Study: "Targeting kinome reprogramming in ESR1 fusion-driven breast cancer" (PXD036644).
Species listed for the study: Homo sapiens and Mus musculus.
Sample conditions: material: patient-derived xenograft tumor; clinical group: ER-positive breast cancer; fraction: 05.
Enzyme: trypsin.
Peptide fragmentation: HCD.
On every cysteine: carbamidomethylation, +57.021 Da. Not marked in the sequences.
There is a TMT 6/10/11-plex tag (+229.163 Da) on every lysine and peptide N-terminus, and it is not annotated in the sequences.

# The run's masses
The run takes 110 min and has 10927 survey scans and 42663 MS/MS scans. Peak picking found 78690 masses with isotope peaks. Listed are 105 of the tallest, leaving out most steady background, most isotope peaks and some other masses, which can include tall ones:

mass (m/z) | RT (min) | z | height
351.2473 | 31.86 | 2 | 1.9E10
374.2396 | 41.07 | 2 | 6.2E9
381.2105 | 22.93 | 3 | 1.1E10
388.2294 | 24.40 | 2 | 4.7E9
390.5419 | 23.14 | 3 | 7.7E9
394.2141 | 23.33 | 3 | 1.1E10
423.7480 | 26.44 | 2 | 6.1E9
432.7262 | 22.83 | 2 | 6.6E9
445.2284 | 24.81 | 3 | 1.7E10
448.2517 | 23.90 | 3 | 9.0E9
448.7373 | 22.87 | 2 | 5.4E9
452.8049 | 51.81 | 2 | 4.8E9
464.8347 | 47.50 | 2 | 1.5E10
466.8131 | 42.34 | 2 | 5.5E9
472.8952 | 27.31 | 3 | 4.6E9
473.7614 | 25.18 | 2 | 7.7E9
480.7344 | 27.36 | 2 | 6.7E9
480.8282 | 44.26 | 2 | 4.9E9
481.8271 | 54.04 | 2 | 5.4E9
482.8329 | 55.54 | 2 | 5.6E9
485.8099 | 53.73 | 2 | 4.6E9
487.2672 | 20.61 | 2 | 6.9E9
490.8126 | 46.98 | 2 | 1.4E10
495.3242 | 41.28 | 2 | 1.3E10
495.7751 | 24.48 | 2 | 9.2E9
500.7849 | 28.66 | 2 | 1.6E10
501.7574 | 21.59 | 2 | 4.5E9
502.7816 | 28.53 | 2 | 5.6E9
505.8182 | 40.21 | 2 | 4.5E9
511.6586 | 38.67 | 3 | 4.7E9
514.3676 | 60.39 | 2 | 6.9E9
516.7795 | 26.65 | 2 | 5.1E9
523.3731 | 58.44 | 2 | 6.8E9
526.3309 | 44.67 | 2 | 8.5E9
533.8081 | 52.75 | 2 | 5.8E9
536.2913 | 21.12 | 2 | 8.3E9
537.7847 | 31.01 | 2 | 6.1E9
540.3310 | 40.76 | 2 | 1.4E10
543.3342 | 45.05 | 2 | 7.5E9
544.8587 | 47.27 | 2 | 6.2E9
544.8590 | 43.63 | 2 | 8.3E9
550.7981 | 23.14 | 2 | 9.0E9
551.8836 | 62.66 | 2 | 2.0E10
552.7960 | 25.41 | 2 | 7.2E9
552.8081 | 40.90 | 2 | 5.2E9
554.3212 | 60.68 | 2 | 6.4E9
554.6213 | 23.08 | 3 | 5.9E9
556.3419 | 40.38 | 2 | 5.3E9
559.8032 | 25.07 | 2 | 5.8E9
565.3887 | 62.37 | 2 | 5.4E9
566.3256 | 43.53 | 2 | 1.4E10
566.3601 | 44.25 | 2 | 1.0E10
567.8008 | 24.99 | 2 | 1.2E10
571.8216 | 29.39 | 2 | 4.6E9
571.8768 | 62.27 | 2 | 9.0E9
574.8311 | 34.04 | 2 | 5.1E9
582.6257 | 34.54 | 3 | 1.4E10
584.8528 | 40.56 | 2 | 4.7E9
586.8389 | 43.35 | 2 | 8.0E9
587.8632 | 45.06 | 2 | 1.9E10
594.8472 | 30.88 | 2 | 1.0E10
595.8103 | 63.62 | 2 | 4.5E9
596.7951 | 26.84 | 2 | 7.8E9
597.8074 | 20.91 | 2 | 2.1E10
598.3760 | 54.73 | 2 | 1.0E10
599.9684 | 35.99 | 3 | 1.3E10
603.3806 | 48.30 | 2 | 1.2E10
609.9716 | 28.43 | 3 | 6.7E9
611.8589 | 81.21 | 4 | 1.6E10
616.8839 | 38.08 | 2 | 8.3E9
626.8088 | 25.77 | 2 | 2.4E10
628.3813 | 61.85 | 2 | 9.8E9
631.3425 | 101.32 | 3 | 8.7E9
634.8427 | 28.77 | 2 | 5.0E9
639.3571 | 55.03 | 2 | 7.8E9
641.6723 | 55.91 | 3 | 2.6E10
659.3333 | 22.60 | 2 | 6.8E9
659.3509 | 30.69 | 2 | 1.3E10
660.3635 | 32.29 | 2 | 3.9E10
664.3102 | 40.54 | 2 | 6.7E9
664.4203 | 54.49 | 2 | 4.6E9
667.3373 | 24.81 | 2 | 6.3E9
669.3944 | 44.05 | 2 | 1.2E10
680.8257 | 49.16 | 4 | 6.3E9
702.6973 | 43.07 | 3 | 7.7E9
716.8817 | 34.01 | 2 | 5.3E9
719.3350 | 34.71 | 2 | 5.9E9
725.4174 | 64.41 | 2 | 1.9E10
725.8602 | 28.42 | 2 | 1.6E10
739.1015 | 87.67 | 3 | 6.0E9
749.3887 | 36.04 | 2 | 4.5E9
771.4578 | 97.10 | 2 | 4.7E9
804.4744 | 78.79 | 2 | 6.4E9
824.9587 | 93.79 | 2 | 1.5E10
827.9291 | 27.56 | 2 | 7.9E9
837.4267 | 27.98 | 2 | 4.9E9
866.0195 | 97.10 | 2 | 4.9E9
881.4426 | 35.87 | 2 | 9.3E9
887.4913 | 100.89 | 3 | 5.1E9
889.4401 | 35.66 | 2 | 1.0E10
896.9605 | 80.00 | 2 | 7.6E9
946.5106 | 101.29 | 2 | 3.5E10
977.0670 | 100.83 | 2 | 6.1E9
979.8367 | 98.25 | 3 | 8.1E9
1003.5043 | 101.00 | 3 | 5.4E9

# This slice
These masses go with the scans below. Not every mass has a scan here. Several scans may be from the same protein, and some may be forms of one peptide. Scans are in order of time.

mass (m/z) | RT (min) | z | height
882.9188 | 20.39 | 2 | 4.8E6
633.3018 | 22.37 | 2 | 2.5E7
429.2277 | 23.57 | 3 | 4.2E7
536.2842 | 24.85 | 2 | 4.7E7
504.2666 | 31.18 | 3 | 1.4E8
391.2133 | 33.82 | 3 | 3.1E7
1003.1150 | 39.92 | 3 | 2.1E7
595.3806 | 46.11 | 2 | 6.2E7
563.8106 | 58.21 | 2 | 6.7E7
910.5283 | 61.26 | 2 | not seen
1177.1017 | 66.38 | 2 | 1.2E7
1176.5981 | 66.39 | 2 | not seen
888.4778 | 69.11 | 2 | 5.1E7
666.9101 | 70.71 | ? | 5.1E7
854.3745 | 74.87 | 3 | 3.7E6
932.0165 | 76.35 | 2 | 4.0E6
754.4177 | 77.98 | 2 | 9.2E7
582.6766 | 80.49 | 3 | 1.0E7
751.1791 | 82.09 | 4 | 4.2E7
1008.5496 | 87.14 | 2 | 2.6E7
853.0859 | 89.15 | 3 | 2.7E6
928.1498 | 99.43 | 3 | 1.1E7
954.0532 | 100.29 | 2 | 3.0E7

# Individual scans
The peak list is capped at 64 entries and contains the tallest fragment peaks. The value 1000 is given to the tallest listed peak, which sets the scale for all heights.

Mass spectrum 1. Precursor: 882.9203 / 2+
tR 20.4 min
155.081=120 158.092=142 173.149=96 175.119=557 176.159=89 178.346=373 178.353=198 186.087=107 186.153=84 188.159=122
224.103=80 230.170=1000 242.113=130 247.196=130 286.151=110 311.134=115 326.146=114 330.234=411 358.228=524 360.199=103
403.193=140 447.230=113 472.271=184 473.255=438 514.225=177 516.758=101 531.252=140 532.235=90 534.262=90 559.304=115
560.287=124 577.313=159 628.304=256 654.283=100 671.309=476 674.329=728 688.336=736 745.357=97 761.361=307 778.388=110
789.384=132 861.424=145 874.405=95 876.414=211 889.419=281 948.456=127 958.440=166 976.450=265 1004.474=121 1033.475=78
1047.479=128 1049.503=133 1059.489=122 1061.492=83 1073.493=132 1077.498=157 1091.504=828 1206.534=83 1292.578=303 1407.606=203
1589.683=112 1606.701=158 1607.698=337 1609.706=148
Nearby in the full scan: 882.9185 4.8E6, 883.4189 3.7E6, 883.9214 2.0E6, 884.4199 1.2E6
Possible peptides:
- QNSN(deam)SQSTPGSSGQR, probability 0.70
- QN(deam)SNSQSTPGSSGQR, probability 0.30
Localization is not certain.
Peak labels for the leading candidate:
y1: 175.119
y3: 360.199
y4: 447.230
y5: 534.262
y7: 688.336
y8: 789.384
y9: 876.414
y10: 1004.474
y11: 1091.504
y12: 1206.534
y14: 1407.606
b1: 358.228
b2: 472.271
b3: 559.304
b4: 674.329
b5: 761.361
b6: 889.419
b7: 976.450
b8: 1077.498
y1-NH3: 158.092
y2-NH3: 286.151
y7-NH3: 671.309
y11-H2O: 1073.493
b7-H2O: 958.440
b8-H2O: 1059.489
a1: 330.234
a6: 861.424
a7: 948.456
a8: 1049.503
parent-NH3^2+: 874.405
internal-PG: 155.081
internal-GQ: 186.087
internal-PGS-H2O: 224.103
internal-PGS: 242.113
internal-PGSSGQ: 514.225
whole tag: 230.170

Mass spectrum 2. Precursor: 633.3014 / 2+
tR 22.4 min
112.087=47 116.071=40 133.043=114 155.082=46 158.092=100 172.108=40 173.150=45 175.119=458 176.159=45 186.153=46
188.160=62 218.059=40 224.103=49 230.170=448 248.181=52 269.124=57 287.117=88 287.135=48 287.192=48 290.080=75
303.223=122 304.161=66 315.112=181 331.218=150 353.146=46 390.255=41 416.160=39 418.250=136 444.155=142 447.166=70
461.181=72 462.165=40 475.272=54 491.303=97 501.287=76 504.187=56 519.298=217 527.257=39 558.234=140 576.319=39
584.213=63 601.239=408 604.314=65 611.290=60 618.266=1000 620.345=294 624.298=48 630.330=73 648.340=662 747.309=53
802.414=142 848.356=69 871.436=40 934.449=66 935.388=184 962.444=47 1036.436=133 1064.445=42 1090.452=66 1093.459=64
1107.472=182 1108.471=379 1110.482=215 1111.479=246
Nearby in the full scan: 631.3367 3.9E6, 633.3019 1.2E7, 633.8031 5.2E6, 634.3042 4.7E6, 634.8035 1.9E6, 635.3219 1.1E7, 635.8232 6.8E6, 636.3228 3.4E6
Possible peptides:
- TSTEPGCER, probability 0.99
Peak labels:
y1: 175.119
y2: 304.161
y5: 618.266
y6: 747.309
y7: 848.356
y8: 935.388
b1: 331.218
b2: 418.250
b3: 519.298
b4: 648.340
b6: 802.414
b7: 962.444
y1-NH3: 158.092
y2-NH3: 287.135
y3-NH3: 447.166
y4-NH3: 504.187
y5-NH3: 601.239
b3-H2O: 501.287
b4-H2O: 630.330
a1: 303.223
a2: 390.255
a3: 491.303
a4: 620.345
a7: 934.449
parent-H2O^2+: 624.298
internal-PG: 155.082
internal-GC: 218.059
internal-CE: 290.080
internal-PGC: 315.112
internal-EPGC: 444.155
imm. R-NH3: 112.087
imm. C(cam): 133.043
whole tag: 230.170

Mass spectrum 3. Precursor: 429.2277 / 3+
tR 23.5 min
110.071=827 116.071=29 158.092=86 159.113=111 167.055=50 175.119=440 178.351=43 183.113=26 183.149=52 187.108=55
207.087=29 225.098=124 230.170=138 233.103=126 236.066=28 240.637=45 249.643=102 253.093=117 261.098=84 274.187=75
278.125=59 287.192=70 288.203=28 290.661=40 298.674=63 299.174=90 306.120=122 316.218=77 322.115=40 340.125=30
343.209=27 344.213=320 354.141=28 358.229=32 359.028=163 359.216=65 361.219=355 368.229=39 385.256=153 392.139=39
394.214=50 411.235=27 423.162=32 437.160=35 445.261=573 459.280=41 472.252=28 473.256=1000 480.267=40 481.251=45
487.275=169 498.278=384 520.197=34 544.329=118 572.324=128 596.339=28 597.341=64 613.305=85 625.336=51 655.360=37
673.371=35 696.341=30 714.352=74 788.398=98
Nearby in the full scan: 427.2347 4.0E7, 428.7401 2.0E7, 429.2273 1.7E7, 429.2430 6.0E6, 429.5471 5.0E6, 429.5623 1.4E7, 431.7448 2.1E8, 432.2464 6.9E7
Possible peptides:
- GGEVTDHSVR, probability 0.99
Peak labels:
y1: 175.119
y2: 274.187
y3: 361.219
y4: 498.278
y4^2+: 249.643
y5: 613.305
y6: 714.352
b1: 287.192
b2: 344.213
b3: 473.256
b4: 572.324
b5: 673.371
b6: 788.398
y1-NH3: 158.092
y3-H2O: 343.209
y4-H2O: 480.267
y4-NH3: 481.251
y4-H2O^2+: 240.637
y6-H2O: 696.341
b5-H2O: 655.360
a2: 316.218
a3: 445.261
a4: 544.329
internal-SV-CO: 159.113
internal-SV: 187.108
internal-HS-H2O: 207.087
internal-HS: 225.098
internal-DH: 253.093
internal-DHS-H2O: 322.115
internal-DHS: 340.125
internal-TDH: 354.141
imm. H: 110.071
whole tag: 230.170

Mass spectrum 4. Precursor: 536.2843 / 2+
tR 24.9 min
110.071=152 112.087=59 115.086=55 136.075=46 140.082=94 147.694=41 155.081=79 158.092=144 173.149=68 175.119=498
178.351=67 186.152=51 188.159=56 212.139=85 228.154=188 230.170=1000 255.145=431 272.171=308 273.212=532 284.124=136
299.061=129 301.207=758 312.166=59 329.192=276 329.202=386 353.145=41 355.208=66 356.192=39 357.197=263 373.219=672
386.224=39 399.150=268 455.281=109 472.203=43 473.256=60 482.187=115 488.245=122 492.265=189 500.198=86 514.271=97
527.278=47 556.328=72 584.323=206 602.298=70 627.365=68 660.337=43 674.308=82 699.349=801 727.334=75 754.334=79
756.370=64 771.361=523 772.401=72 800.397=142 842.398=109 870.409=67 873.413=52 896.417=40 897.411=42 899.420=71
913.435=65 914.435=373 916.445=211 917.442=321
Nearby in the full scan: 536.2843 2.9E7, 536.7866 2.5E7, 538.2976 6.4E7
Possible peptides:
- APGEDTPR, probability 0.99
Peak labels:
y1: 175.119
y2: 272.171
y3: 373.219
y4: 488.245
y6: 674.308
y7: 771.361
b1: 301.207
b3: 455.281
b4: 584.323
b5: 699.349
b6: 800.397
y1-NH3: 158.092
y2-NH3: 255.145
y3-H2O: 355.208
y3-NH3: 356.192
y7-NH3: 754.334
a1: 273.212
a4: 556.328
a6: 772.401
parent-H2O^2+: 527.278
internal-PG: 155.081
internal-PGE: 284.124
internal-PGED: 399.150
internal-PGEDT: 500.198
imm. R-NH3: 112.087
whole tag: 230.170

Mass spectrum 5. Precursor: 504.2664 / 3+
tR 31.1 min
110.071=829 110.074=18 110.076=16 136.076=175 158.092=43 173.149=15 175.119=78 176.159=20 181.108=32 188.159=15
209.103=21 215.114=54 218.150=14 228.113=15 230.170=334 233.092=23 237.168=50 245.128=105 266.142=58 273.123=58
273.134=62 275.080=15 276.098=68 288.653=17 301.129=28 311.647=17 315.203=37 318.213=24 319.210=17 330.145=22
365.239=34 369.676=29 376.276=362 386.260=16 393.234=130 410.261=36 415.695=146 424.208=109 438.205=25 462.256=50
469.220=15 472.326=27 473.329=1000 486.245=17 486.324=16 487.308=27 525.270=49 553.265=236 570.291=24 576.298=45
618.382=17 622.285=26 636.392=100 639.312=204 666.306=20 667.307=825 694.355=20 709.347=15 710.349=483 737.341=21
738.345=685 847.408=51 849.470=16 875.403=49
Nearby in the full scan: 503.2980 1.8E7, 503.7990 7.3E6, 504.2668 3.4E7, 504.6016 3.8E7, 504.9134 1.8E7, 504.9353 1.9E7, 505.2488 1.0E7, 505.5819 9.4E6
Possible peptides:
- YCNAHYPK, probability 0.99
Peak labels:
y1: 376.276
y2: 473.329
y2^2+: 237.168
y3: 636.392
b1: 393.234
b2: 553.265
b3: 667.307
b4: 738.345
b5: 875.403
b5^2+: 438.205
y3-H2O: 618.382
a1: 365.239
a2: 525.270
a3: 639.312
a4: 710.349
a5: 847.408
internal-AH-CO: 181.108
internal-AH: 209.103
internal-HY-CO: 273.134
internal-CN: 275.080
internal-HY: 301.129
internal-AHYP: 469.220
imm. H: 110.071
imm. Y: 136.076
whole tag: 230.170

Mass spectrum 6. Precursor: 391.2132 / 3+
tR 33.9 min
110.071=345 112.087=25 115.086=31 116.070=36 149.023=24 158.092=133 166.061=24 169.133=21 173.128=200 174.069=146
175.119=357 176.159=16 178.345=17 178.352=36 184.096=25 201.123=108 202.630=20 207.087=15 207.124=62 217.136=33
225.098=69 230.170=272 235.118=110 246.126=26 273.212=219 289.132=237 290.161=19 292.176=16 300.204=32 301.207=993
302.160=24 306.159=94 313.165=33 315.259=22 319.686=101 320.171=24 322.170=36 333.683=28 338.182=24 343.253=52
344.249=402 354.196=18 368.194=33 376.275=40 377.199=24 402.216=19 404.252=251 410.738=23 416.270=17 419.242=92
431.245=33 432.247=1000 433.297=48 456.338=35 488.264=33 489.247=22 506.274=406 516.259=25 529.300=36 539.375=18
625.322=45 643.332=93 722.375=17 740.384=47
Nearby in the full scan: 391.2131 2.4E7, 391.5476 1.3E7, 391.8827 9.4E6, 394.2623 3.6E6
Possible peptides:
- AMPHSIMR, probability 0.99
Peak labels:
y1: 175.119
y2: 306.159
y3: 419.242
y4: 506.274
y5: 643.332
y5^2+: 322.170
y6: 740.384
b1: 301.207
b2: 432.247
b3: 529.300
b4^2+: 333.683
b5^2+: 377.199
y1-NH3: 158.092
y2-NH3: 289.132
y3-NH3: 402.216
y4-H2O: 488.264
y4-NH3: 489.247
y5-H2O: 625.322
y5-H2O^2+: 313.165
y6-H2O: 722.375
b5-H2O^2+: 368.194
a1: 273.212
a2: 404.252
internal-SI-CO: 173.128
internal-SI: 201.123
internal-HS-H2O: 207.087
internal-PH-CO: 207.124
internal-HS: 225.098
internal-PH: 235.118
internal-HSI-H2O: 320.171
internal-HSI: 338.182
imm. H: 110.071
imm. R-NH3: 112.087
whole tag: 230.170

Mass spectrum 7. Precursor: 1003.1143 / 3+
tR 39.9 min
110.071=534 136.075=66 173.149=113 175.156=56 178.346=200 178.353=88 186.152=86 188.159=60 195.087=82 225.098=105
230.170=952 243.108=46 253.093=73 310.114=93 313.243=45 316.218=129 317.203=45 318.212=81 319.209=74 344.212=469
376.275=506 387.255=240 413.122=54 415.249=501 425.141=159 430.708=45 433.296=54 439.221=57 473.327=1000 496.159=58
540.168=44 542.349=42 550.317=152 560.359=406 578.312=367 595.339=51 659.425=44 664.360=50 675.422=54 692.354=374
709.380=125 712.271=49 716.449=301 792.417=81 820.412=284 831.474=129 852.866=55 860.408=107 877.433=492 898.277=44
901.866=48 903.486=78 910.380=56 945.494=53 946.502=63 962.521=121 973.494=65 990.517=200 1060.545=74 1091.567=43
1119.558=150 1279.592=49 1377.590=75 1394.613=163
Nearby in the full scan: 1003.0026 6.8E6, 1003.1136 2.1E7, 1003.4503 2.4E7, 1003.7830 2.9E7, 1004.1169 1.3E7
Possible peptides:
- NAYNQGLECDHGDDEGGDDGVSPK, probability 0.99
Peak labels:
y1: 376.275
y2: 473.327
y3: 560.359
y4: 659.425
y5: 716.449
y6: 831.474
y7: 946.502
y9: 1060.545
b1: 344.212
b2: 415.249
b3: 578.312
b4: 692.354
b5: 820.412
b6: 877.433
b7: 990.517
b8: 1119.558
b9: 1279.592
b10: 1394.613
y3-H2O: 542.349
b6-NH3: 860.408
b7-NH3: 973.494
b10-NH3: 1377.590
a1: 316.218
a2: 387.255
a3: 550.317
a4: 664.360
a5: 792.417
a7: 962.521
a8: 1091.567
internal-HG: 195.087
internal-DH-CO: 225.098
internal-NQ: 243.108
internal-DH: 253.093
internal-DHG: 310.114
internal-CDH: 413.122
internal-DHGD: 425.141
imm. H: 110.071
imm. Y: 136.075
whole tag: 230.170

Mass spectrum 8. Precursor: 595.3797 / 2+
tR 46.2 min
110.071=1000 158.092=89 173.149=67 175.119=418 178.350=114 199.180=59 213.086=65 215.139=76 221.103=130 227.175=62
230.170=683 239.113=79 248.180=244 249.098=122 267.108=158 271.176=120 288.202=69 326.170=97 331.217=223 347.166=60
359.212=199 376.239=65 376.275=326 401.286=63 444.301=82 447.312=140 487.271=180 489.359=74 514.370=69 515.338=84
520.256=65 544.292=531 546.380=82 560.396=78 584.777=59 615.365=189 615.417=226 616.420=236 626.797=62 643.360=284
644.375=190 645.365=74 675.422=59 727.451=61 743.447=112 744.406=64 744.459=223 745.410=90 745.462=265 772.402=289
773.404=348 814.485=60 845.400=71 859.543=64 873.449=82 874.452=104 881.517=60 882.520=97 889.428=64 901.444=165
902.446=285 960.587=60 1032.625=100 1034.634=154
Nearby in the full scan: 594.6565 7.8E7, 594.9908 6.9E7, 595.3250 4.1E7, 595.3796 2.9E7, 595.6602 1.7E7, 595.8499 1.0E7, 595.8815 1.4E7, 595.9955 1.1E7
Possible peptides:
- TLAEVAK, probability 0.90
Peak labels:
y1: 376.275
y2: 447.312
y3: 546.380
y4: 675.422
y6: 859.543
b1: 331.217
b2: 444.301
b3: 515.338
b4: 644.375
b5: 743.447
b6: 814.485
whole tag: 230.170

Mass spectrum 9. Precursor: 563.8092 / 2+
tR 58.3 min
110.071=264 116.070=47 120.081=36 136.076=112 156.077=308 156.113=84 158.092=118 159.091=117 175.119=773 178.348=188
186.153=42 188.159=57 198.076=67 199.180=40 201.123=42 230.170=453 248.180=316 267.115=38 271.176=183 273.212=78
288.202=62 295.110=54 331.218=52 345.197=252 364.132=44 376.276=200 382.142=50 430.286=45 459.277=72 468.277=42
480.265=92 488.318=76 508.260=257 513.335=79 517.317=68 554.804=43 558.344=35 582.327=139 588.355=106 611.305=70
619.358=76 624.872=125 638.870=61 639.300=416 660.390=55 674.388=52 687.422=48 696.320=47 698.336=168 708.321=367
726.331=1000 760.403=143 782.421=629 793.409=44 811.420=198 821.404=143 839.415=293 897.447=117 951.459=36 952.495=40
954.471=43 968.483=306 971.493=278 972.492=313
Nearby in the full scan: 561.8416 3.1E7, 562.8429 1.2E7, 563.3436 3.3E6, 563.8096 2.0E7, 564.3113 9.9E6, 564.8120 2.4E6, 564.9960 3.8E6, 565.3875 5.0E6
Possible peptides:
- DYMSIIR, probability 0.99
Peak labels:
y1: 175.119
y2: 288.202
y4: 488.318
y5: 619.358
y6: 782.421
b1: 345.197
b2: 508.260
b3: 639.300
b4: 726.331
b5: 839.415
b6: 952.495
y1-NH3: 158.092
y2-NH3: 271.176
b4-H2O: 708.321
b5-H2O: 821.404
a2: 480.265
a3: 611.305
a4: 698.336
a5: 811.420
parent-H2O^2+: 554.804
internal-SI: 201.123
internal-YM-CO: 267.115
internal-YM: 295.110
internal-YMS-H2O: 364.132
internal-YMS: 382.142
imm. Y: 136.076
whole tag: 230.170

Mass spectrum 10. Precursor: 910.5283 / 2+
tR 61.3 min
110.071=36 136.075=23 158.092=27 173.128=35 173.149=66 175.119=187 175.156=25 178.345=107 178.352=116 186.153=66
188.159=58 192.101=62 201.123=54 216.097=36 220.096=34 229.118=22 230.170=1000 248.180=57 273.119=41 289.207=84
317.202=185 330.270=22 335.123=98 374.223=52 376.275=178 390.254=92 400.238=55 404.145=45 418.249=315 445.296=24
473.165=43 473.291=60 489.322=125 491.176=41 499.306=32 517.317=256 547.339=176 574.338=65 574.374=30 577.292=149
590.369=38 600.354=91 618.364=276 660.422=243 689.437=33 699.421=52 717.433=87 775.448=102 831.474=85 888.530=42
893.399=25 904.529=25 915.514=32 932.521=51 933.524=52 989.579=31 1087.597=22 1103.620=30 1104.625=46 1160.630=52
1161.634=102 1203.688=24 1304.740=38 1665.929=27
Possible peptides:
- STVTVNTIDLGNK, probability 0.99
Peak labels:
y1: 376.275
y3: 547.339
y4: 660.422
y5: 775.448
y6: 888.530
y7: 989.579
y8: 1103.620
b1: 317.202
b2: 418.249
b3: 517.317
b4: 618.364
b5: 717.433
b6: 831.474
b7: 932.521
b9: 1160.630
y2-NH3: 473.291
b2-H2O: 400.238
b3-H2O: 499.306
b4-H2O: 600.354
b5-H2O: 699.421
a1: 289.207
a2: 390.254
a3: 489.322
a4: 590.369
a5: 689.437
a7: 904.529
internal-TV-CO: 173.128
internal-TV: 201.123
internal-NT: 216.097
internal-ID: 229.118
whole tag: 230.170
b7 13C: 933.524

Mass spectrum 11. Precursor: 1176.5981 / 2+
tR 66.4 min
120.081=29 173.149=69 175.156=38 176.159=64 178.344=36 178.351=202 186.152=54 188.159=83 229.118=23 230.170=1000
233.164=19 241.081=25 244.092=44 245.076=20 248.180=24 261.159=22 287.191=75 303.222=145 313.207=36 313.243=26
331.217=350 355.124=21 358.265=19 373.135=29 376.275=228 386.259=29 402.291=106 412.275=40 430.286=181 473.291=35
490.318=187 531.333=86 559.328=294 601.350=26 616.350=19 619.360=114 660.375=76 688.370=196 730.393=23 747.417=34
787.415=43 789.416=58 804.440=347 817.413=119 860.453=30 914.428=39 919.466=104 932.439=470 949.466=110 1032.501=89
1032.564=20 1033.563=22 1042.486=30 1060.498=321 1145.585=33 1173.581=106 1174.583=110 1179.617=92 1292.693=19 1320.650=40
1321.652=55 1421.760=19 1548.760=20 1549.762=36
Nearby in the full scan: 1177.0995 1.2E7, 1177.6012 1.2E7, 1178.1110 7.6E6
Possible peptides:
- TVEEEDQIFLDGQENK, probability 0.99
Peak labels:
y1: 376.275
y2: 490.318
y3: 619.360
y4: 747.417
y5: 804.440
y6: 919.466
y8: 1179.617
y9: 1292.693
b1: 331.217
b2: 430.286
b3: 559.328
b4: 688.370
b5: 817.413
b6: 932.439
b7: 1060.498
b8: 1173.581
b9: 1320.650
b11: 1548.760
y1-H2O: 358.265
y2-NH3: 473.291
y3-H2O: 601.350
y4-NH3: 730.393
y5-NH3: 787.415
b2-H2O: 412.275
b6-H2O: 914.428
b7-H2O: 1042.486
a1: 303.222
a2: 402.291
a3: 531.333
a4: 660.375
a5: 789.416
a7: 1032.501
a8: 1145.585
internal-VE: 229.118
internal-IF-CO: 233.164
internal-DQ: 244.092
internal-ED: 245.076
internal-IF: 261.159
internal-EDQ-H2O: 355.124
internal-EDQ: 373.135
imm. F: 120.081
whole tag: 230.170
b8 13C: 1174.583
b9 13C: 1321.652
b11 13C: 1549.762

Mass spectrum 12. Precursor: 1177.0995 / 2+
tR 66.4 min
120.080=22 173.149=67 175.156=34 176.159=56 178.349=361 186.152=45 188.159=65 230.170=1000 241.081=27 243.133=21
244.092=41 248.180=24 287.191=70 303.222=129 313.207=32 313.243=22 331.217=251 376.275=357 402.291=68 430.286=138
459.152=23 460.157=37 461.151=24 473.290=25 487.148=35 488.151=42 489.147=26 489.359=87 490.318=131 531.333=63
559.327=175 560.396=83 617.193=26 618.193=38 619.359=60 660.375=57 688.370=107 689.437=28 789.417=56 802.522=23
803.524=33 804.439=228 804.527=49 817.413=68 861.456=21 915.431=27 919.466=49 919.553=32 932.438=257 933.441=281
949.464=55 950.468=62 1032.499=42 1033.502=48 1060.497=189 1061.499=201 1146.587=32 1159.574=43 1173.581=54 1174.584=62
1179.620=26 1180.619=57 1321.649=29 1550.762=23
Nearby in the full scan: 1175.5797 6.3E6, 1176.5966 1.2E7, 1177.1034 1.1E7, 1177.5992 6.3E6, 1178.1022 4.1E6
Possible peptides:
- TVEEEDQIFLDGQENK with an M+1 precursor, probability 0.99
Peak labels:
y1: 376.275
y2: 490.318
y3: 619.359
y5: 804.439
y6: 919.466
y8: 1179.620
b1: 331.217
b2: 430.286
b3: 559.327
b4: 688.370
b5: 817.413
b6: 932.438
b7: 1060.497
b8: 1173.581
y2-NH3: 473.290
a1: 303.222
a2: 402.291
a3: 531.333
a4: 660.375
a5: 789.417
a7: 1032.499
internal-DQ: 244.092
imm. F: 120.080
whole tag: 230.170
b6 13C: 933.441
a7 13C: 1033.502
b7 13C: 1061.499
b8 13C: 1174.584
y8 13C: 1180.619

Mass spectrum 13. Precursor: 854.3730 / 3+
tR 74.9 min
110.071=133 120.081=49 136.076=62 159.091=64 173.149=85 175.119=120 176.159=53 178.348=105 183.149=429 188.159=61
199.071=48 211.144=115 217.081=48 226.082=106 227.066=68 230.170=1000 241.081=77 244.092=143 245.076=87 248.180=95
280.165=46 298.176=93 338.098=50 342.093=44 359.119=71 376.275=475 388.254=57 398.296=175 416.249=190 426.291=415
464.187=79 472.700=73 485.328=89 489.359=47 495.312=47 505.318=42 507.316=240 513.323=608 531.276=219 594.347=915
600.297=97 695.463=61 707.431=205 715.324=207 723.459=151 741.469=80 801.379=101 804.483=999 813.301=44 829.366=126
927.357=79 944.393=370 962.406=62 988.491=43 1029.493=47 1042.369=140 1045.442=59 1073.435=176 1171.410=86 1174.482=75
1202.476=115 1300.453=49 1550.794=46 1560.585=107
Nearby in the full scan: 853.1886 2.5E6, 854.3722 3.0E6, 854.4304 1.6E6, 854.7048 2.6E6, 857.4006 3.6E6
Possible peptides:
- WDS(ph)DNDEENEDVPISMK, probability 0.99
Peak labels:
y1: 376.275
y2: 507.316
y3: 594.347
y4: 707.431
y5: 804.483
y16^2+: 1073.435
b1: 416.249
b2: 531.276
b4: 813.301
b6: 1042.369
b7: 1171.410
b8: 1300.453
b3-H3PO4: 600.297
b4-H3PO4: 715.324
b5-H3PO4: 829.366
b6-H3PO4: 944.393
b8-H3PO4: 1202.476
b11-H3PO4: 1560.585
a1: 388.254
internal-PI-CO: 183.149
internal-PI: 211.144
internal-DE-CO: 217.081
internal-EN-H2O: 226.082
internal-DE-H2O: 227.066
internal-EN: 244.092
internal-DE: 245.076
internal-PIS-H2O: 280.165
internal-PIS: 298.176
internal-NDE: 359.119
imm. W: 159.091
whole tag: 230.170

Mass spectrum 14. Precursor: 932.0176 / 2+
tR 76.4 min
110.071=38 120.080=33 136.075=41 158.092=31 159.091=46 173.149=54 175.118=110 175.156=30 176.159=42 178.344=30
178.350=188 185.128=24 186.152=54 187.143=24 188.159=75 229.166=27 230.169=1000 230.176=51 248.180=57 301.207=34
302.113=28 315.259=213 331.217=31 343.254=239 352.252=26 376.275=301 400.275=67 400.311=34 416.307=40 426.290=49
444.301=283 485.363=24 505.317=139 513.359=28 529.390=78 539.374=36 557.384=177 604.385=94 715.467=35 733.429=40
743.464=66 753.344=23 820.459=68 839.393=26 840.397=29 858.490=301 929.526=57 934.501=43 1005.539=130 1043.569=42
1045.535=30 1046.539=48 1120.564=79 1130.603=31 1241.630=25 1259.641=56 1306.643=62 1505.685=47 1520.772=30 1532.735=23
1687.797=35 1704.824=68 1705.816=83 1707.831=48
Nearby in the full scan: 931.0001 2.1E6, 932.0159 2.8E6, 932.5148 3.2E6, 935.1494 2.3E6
Possible peptides:
- ITLWDANSEVEK, probability 0.99
Peak labels:
y1: 376.275
y2: 505.317
y3: 604.385
y4: 733.429
y5: 820.459
y6: 934.501
y7: 1005.539
y8: 1120.564
y9: 1306.643
y11: 1520.772
b1: 343.254
b2: 444.301
b3: 557.384
b4: 743.464
b5: 858.490
b6: 929.526
b7: 1043.569
b8: 1130.603
b9: 1259.641
b2-H2O: 426.290
b3-H2O: 539.374
b9-H2O: 1241.630
a1: 315.259
a2: 416.307
a3: 529.390
a4: 715.467
internal-WD: 302.113
imm. W: 159.091
whole tag: 230.169

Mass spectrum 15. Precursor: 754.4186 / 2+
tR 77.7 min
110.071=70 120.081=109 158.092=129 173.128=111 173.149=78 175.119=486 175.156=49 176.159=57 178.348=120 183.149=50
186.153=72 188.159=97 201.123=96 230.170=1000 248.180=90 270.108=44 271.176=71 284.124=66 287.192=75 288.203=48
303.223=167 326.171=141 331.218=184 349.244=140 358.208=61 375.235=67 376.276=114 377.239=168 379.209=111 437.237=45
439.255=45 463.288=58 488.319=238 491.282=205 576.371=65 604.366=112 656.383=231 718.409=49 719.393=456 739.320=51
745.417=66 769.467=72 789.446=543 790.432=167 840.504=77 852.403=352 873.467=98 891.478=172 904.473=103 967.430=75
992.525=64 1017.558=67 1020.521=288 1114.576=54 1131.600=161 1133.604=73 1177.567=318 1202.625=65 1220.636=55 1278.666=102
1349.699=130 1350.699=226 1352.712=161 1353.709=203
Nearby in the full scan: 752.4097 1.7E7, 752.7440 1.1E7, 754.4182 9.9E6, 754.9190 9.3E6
Possible peptides:
- FNLDATELSIR, probability 0.99
Peak labels:
y1: 175.119
y2: 288.203
y3: 375.235
y4: 488.319
y6: 718.409
y7: 789.446
y8: 904.473
y9: 1017.558
y10: 1131.600
b1: 377.239
b2: 491.282
b3: 604.366
b4: 719.393
b5: 790.432
b6: 891.478
b7: 1020.521
b8: 1133.604
b9: 1220.636
y1-NH3: 158.092
y2-NH3: 271.176
y3-NH3: 358.208
y10-NH3: 1114.576
b6-H2O: 873.467
b9-H2O: 1202.625
a1: 349.244
a2: 463.288
a3: 576.371
a7: 992.525
parent-H2O^2+: 745.417
internal-LS-CO: 173.128
internal-LS: 201.123
imm. F: 120.081
whole tag: 230.170

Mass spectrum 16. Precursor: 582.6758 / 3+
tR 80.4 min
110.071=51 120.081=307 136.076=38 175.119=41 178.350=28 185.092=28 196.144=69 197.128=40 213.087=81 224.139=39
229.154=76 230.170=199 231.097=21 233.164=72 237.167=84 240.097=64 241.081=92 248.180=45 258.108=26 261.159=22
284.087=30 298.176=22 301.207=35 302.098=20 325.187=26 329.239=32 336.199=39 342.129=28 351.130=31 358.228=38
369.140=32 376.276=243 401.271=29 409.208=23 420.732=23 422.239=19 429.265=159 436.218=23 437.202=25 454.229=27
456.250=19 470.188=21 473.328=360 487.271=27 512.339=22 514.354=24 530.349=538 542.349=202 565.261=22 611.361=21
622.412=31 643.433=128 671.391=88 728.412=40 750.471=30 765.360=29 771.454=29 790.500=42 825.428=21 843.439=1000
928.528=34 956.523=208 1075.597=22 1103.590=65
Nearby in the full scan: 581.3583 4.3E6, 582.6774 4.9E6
Possible peptides:
- AGALEGDLFIGPK, probability 0.50
- AGALEGDIFIGPK, probability 0.50
Mass alone cannot separate the I and L versions.
Peak labels for the leading candidate:
y1: 376.276
y2: 473.328
y2^2+: 237.167
y3: 530.349
y4: 643.433
y5: 790.500
b1: 301.207
b2: 358.228
b3: 429.265
b4: 542.349
b5: 671.391
b6: 728.412
b7: 843.439
b8: 956.523
b9: 1103.590
y3-H2O: 512.339
b7-H2O: 825.428
a3: 401.271
a4: 514.354
a8: 928.528
a9: 1075.597
internal-LF-CO: 233.164
internal-LF: 261.159
internal-EGD-H2O: 284.087
internal-EGD: 302.098
imm. F: 120.081
whole tag: 230.170

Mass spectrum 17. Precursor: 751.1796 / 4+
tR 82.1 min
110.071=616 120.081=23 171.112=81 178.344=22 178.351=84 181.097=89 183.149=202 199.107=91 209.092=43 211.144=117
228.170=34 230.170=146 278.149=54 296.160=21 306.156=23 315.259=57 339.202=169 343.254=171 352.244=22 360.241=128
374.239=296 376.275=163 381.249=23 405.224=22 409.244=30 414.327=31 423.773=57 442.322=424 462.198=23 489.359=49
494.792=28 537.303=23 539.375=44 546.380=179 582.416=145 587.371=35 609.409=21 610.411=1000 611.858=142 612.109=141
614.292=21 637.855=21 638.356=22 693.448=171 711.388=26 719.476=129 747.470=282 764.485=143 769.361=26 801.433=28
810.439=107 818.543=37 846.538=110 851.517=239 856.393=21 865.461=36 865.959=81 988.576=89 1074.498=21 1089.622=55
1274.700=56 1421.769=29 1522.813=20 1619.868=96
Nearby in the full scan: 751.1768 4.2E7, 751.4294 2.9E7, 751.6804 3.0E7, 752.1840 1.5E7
Possible peptides:
- IVPAHVPTPIQPTFGGATHSAFGLK, probability 0.99
Peak labels:
y1: 376.275
y2: 489.359
y3: 546.380
y4: 693.448
y5: 764.485
y6: 851.517
y7: 988.576
y7^2+: 494.792
y8: 1089.622
y11: 1274.700
y11^2+: 637.855
y12: 1421.769
y12^2+: 711.388
y13: 1522.813
y14: 1619.868
y14^2+: 810.439
b1: 343.254
b2: 442.322
b3: 539.375
b4: 610.411
b5: 747.470
b5^2+: 374.239
b6: 846.538
b6^2+: 423.773
y14-H2O^2+: 801.433
y15-H2O^2+: 865.461
y15-NH3^2+: 865.959
a1: 315.259
a2: 414.327
a4: 582.416
a5: 719.476
a6: 818.543
internal-GL: 171.112
internal-PT-H2O: 181.097
internal-PI-CO: 183.149
internal-PT: 199.107
internal-PI: 211.144
internal-PTP-H2O: 278.149
internal-PTP: 296.160
internal-PAH: 306.156
internal-PIQ: 339.202
internal-VPAH: 405.224
internal-PTPI: 409.244
internal-PTPIQ: 537.303
imm. H: 110.071
imm. F: 120.081
whole tag: 230.170
y11^2+ 13C: 638.356

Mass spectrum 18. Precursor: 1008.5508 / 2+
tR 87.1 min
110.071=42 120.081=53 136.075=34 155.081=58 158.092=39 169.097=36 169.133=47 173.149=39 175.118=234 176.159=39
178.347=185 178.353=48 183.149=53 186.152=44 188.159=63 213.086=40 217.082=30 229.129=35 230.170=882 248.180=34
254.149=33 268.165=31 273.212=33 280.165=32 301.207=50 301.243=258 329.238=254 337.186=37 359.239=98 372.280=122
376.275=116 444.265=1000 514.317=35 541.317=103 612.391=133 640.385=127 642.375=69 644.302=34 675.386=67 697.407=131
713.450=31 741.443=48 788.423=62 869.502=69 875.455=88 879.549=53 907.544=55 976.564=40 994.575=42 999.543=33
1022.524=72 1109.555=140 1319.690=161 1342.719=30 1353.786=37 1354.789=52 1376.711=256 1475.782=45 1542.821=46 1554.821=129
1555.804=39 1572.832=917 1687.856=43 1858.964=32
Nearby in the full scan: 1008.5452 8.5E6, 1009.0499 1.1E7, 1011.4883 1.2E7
Possible peptides:
- VDPVGPLSFSGGVSELAR, probability 0.99
Peak labels:
y1: 175.118
y3: 359.239
y8: 788.423
y9: 875.455
y10: 1022.524
y11: 1109.555
y13: 1319.690
y14: 1376.711
y15: 1475.782
y16: 1572.832
y17: 1687.856
b1: 329.238
b2: 444.265
b3: 541.317
b4: 640.385
b5: 697.407
b7: 907.544
b8: 994.575
b12: 1342.719
y1-NH3: 158.092
y2-NH3: 229.129
y16-H2O: 1554.821
y16-NH3: 1555.804
b8-H2O: 976.564
a1: 301.243
a4: 612.391
a7: 879.549
parent-H2O^2+: 999.543
internal-GP: 155.081
internal-DP: 213.086
internal-SE: 217.082
internal-PVG: 254.149
internal-GPL: 268.165
imm. F: 120.081
whole tag: 230.170

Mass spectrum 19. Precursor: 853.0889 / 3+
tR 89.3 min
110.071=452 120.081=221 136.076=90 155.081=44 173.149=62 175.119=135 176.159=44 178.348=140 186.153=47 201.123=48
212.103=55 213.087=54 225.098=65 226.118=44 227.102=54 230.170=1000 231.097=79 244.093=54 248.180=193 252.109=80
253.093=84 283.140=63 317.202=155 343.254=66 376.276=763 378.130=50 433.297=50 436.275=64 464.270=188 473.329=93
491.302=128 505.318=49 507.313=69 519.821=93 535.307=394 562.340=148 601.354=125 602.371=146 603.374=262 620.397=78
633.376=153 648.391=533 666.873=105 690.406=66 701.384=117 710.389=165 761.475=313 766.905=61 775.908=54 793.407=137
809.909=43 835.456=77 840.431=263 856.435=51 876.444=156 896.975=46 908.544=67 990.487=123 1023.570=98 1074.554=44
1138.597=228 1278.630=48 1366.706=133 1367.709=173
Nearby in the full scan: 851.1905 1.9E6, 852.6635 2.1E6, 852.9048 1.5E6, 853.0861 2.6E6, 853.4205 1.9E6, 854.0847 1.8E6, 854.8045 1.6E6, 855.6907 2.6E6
Possible peptides:
- SFALLFDDIDHNM(ox)CAADK, probability 0.99
Peak labels:
y1: 376.276
y2: 491.302
y3: 562.340
y4: 633.376
y5: 793.407
b1: 317.202
b2: 464.270
b3: 535.307
b4: 648.391
b5: 761.475
b6: 908.544
b7: 1023.570
b8: 1138.597
b10: 1366.706
y6-CH4SO: 876.444
y7-CH4SO: 990.487
a2: 436.275
a3: 507.313
a4: 620.397
internal-DH-CO: 225.098
internal-HN: 252.109
internal-DH: 253.093
internal-FDD: 378.130
imm. H: 110.071
imm. F: 120.081
whole tag: 230.170
b10 13C: 1367.709

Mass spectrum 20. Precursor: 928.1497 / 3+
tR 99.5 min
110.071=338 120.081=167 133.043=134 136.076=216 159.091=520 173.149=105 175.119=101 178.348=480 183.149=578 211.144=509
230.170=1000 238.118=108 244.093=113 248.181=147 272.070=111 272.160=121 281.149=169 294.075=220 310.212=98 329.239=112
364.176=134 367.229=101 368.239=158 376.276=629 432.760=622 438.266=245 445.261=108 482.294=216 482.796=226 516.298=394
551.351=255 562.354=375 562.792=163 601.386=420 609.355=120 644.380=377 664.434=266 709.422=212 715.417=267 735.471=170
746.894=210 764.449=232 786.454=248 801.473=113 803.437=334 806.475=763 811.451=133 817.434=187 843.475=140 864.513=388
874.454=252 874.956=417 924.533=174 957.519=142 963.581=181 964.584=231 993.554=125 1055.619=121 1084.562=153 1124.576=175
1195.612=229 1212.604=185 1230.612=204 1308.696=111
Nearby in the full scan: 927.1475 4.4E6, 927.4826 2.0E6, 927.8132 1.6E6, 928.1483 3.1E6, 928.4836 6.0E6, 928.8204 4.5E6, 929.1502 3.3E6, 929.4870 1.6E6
Possible peptides:
- VSLDAAGNEGSWFYIHPFWK, probability 0.99
Peak labels:
y1: 376.276
y2: 562.354
y3: 709.422
y4: 806.475
b1: 329.239
b4: 644.380
b5: 715.417
b6: 786.454
b7: 843.475
b8: 957.519
b11: 1230.612
b11-H2O: 1212.604
imm. H: 110.071
imm. F: 120.081
imm. Y: 136.076
imm. W: 159.091
whole tag: 230.170

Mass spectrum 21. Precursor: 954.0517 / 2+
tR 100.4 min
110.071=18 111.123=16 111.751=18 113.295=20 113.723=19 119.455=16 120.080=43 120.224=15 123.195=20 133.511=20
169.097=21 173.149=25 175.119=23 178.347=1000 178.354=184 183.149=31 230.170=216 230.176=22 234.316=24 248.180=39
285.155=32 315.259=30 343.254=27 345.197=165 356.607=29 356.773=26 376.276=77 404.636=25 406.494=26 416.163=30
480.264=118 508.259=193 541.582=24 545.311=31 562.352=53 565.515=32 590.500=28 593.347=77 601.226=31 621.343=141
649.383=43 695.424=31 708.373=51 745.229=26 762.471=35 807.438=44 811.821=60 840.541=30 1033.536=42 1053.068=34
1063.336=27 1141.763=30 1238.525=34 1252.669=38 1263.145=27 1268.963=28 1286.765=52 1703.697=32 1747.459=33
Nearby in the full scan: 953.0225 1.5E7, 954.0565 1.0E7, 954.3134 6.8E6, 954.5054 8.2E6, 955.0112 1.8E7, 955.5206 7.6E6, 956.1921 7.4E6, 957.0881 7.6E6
Possible peptides:
- DYIPLNSILSWK, probability 0.90
Peak labels:
y1: 376.276
y2: 562.352
y3: 649.383
y4: 762.471
y9: 1286.765
b1: 345.197
b2: 508.259
b3: 621.343
a2: 480.264
a3: 593.347
whole tag: 230.170

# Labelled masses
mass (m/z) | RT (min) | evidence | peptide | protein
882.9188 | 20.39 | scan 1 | QNSN(deam)SQSTPGSSGQR (site uncertain) | POM121C (or a close relative)
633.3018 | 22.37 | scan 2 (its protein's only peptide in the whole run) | TSTEPGCER | ZBTB40 (rests on one peptide)
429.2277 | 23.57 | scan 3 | GGEVTDHSVR | MACROD2
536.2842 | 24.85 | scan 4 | APGEDTPR | MACROD2
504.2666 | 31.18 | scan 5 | YCNAHYPK | LASP1 (or a close relative)
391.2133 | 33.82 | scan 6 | AMPHSIMR | ACTR1B (or a close relative)
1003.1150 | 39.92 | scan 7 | NAYNQGLECDHGDDEGGDDGVSPK | ITPR2
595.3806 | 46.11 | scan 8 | TLAEVAK | ITPR2
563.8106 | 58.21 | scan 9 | DYMSIIR | GNE
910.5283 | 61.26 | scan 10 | STVTVNTIDLGNK | ITPR2
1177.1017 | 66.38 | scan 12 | TVEEEDQIFLDGQENK with an M+1 precursor | POM121C (or a close relative)
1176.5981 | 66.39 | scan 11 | TVEEEDQIFLDGQENK | POM121C (or a close relative)
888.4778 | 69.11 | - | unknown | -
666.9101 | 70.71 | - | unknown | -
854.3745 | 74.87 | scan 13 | WDS(ph)DNDEENEDVPISMK | DMXL1
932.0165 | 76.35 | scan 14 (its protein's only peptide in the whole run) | ITLWDANSEVEK | WDR53 (rests on one peptide)
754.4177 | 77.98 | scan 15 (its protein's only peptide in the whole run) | FNLDATELSIR | STX6 (rests on one peptide)
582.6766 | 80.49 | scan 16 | AGALEGDLFIGPK (I or L uncertain) | ACTR1B (or a close relative)
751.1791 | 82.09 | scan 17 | IVPAHVPTPIQPTFGGATHSAFGLK | POM121C (or a close relative)
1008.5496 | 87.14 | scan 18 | VDPVGPLSFSGGVSELAR | DMXL1
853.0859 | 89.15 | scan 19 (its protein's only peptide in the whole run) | SFALLFDDIDHNM(ox)CAADK | OGA (rests on one peptide)
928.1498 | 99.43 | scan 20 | VSLDAAGNEGSWFYIHPFWK | ITPR2
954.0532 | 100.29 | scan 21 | DYIPLNSILSWK | MACROD2

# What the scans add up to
- Scans 1, 11, 12 and 17: 3 peptides of Nuclear envelope pore membrane protein POM 121C (POM121C, A8CG34). These scans cover residues 301-316, 467-481 and 996-1020 of its 1229 residues. Each could also come from a close relative.
- Scans 3, 4 and 21: 3 peptides of ADP-ribose glycohydrolase MACROD2 (MACROD2, A1Z1Q3). These scans cover residues 33-44, 313-322 and 385-392 of its 425 residues.
- Scans 6 and 16: 2 peptides of Beta-centractin (ACTR1B, P42025). These scans cover residues 49-61 and 175-182 of its 376 residues. Each could also come from a close relative.
- Scans 7, 8, 10 and 20: 4 peptides of Inositol 1,4,5-trisphosphate-gated calcium channel ITPR2 (ITPR2, Q14571). These scans cover residues 149-168, 1539-1545, 1823-1835 and 2079-2102 of its 2701 residues.
- Scans 13 and 18: 2 peptides of DmX-like protein 1 (DMXL1, Q9Y485). These scans cover residues 710-727 and 1968-1984 of its 3027 residues.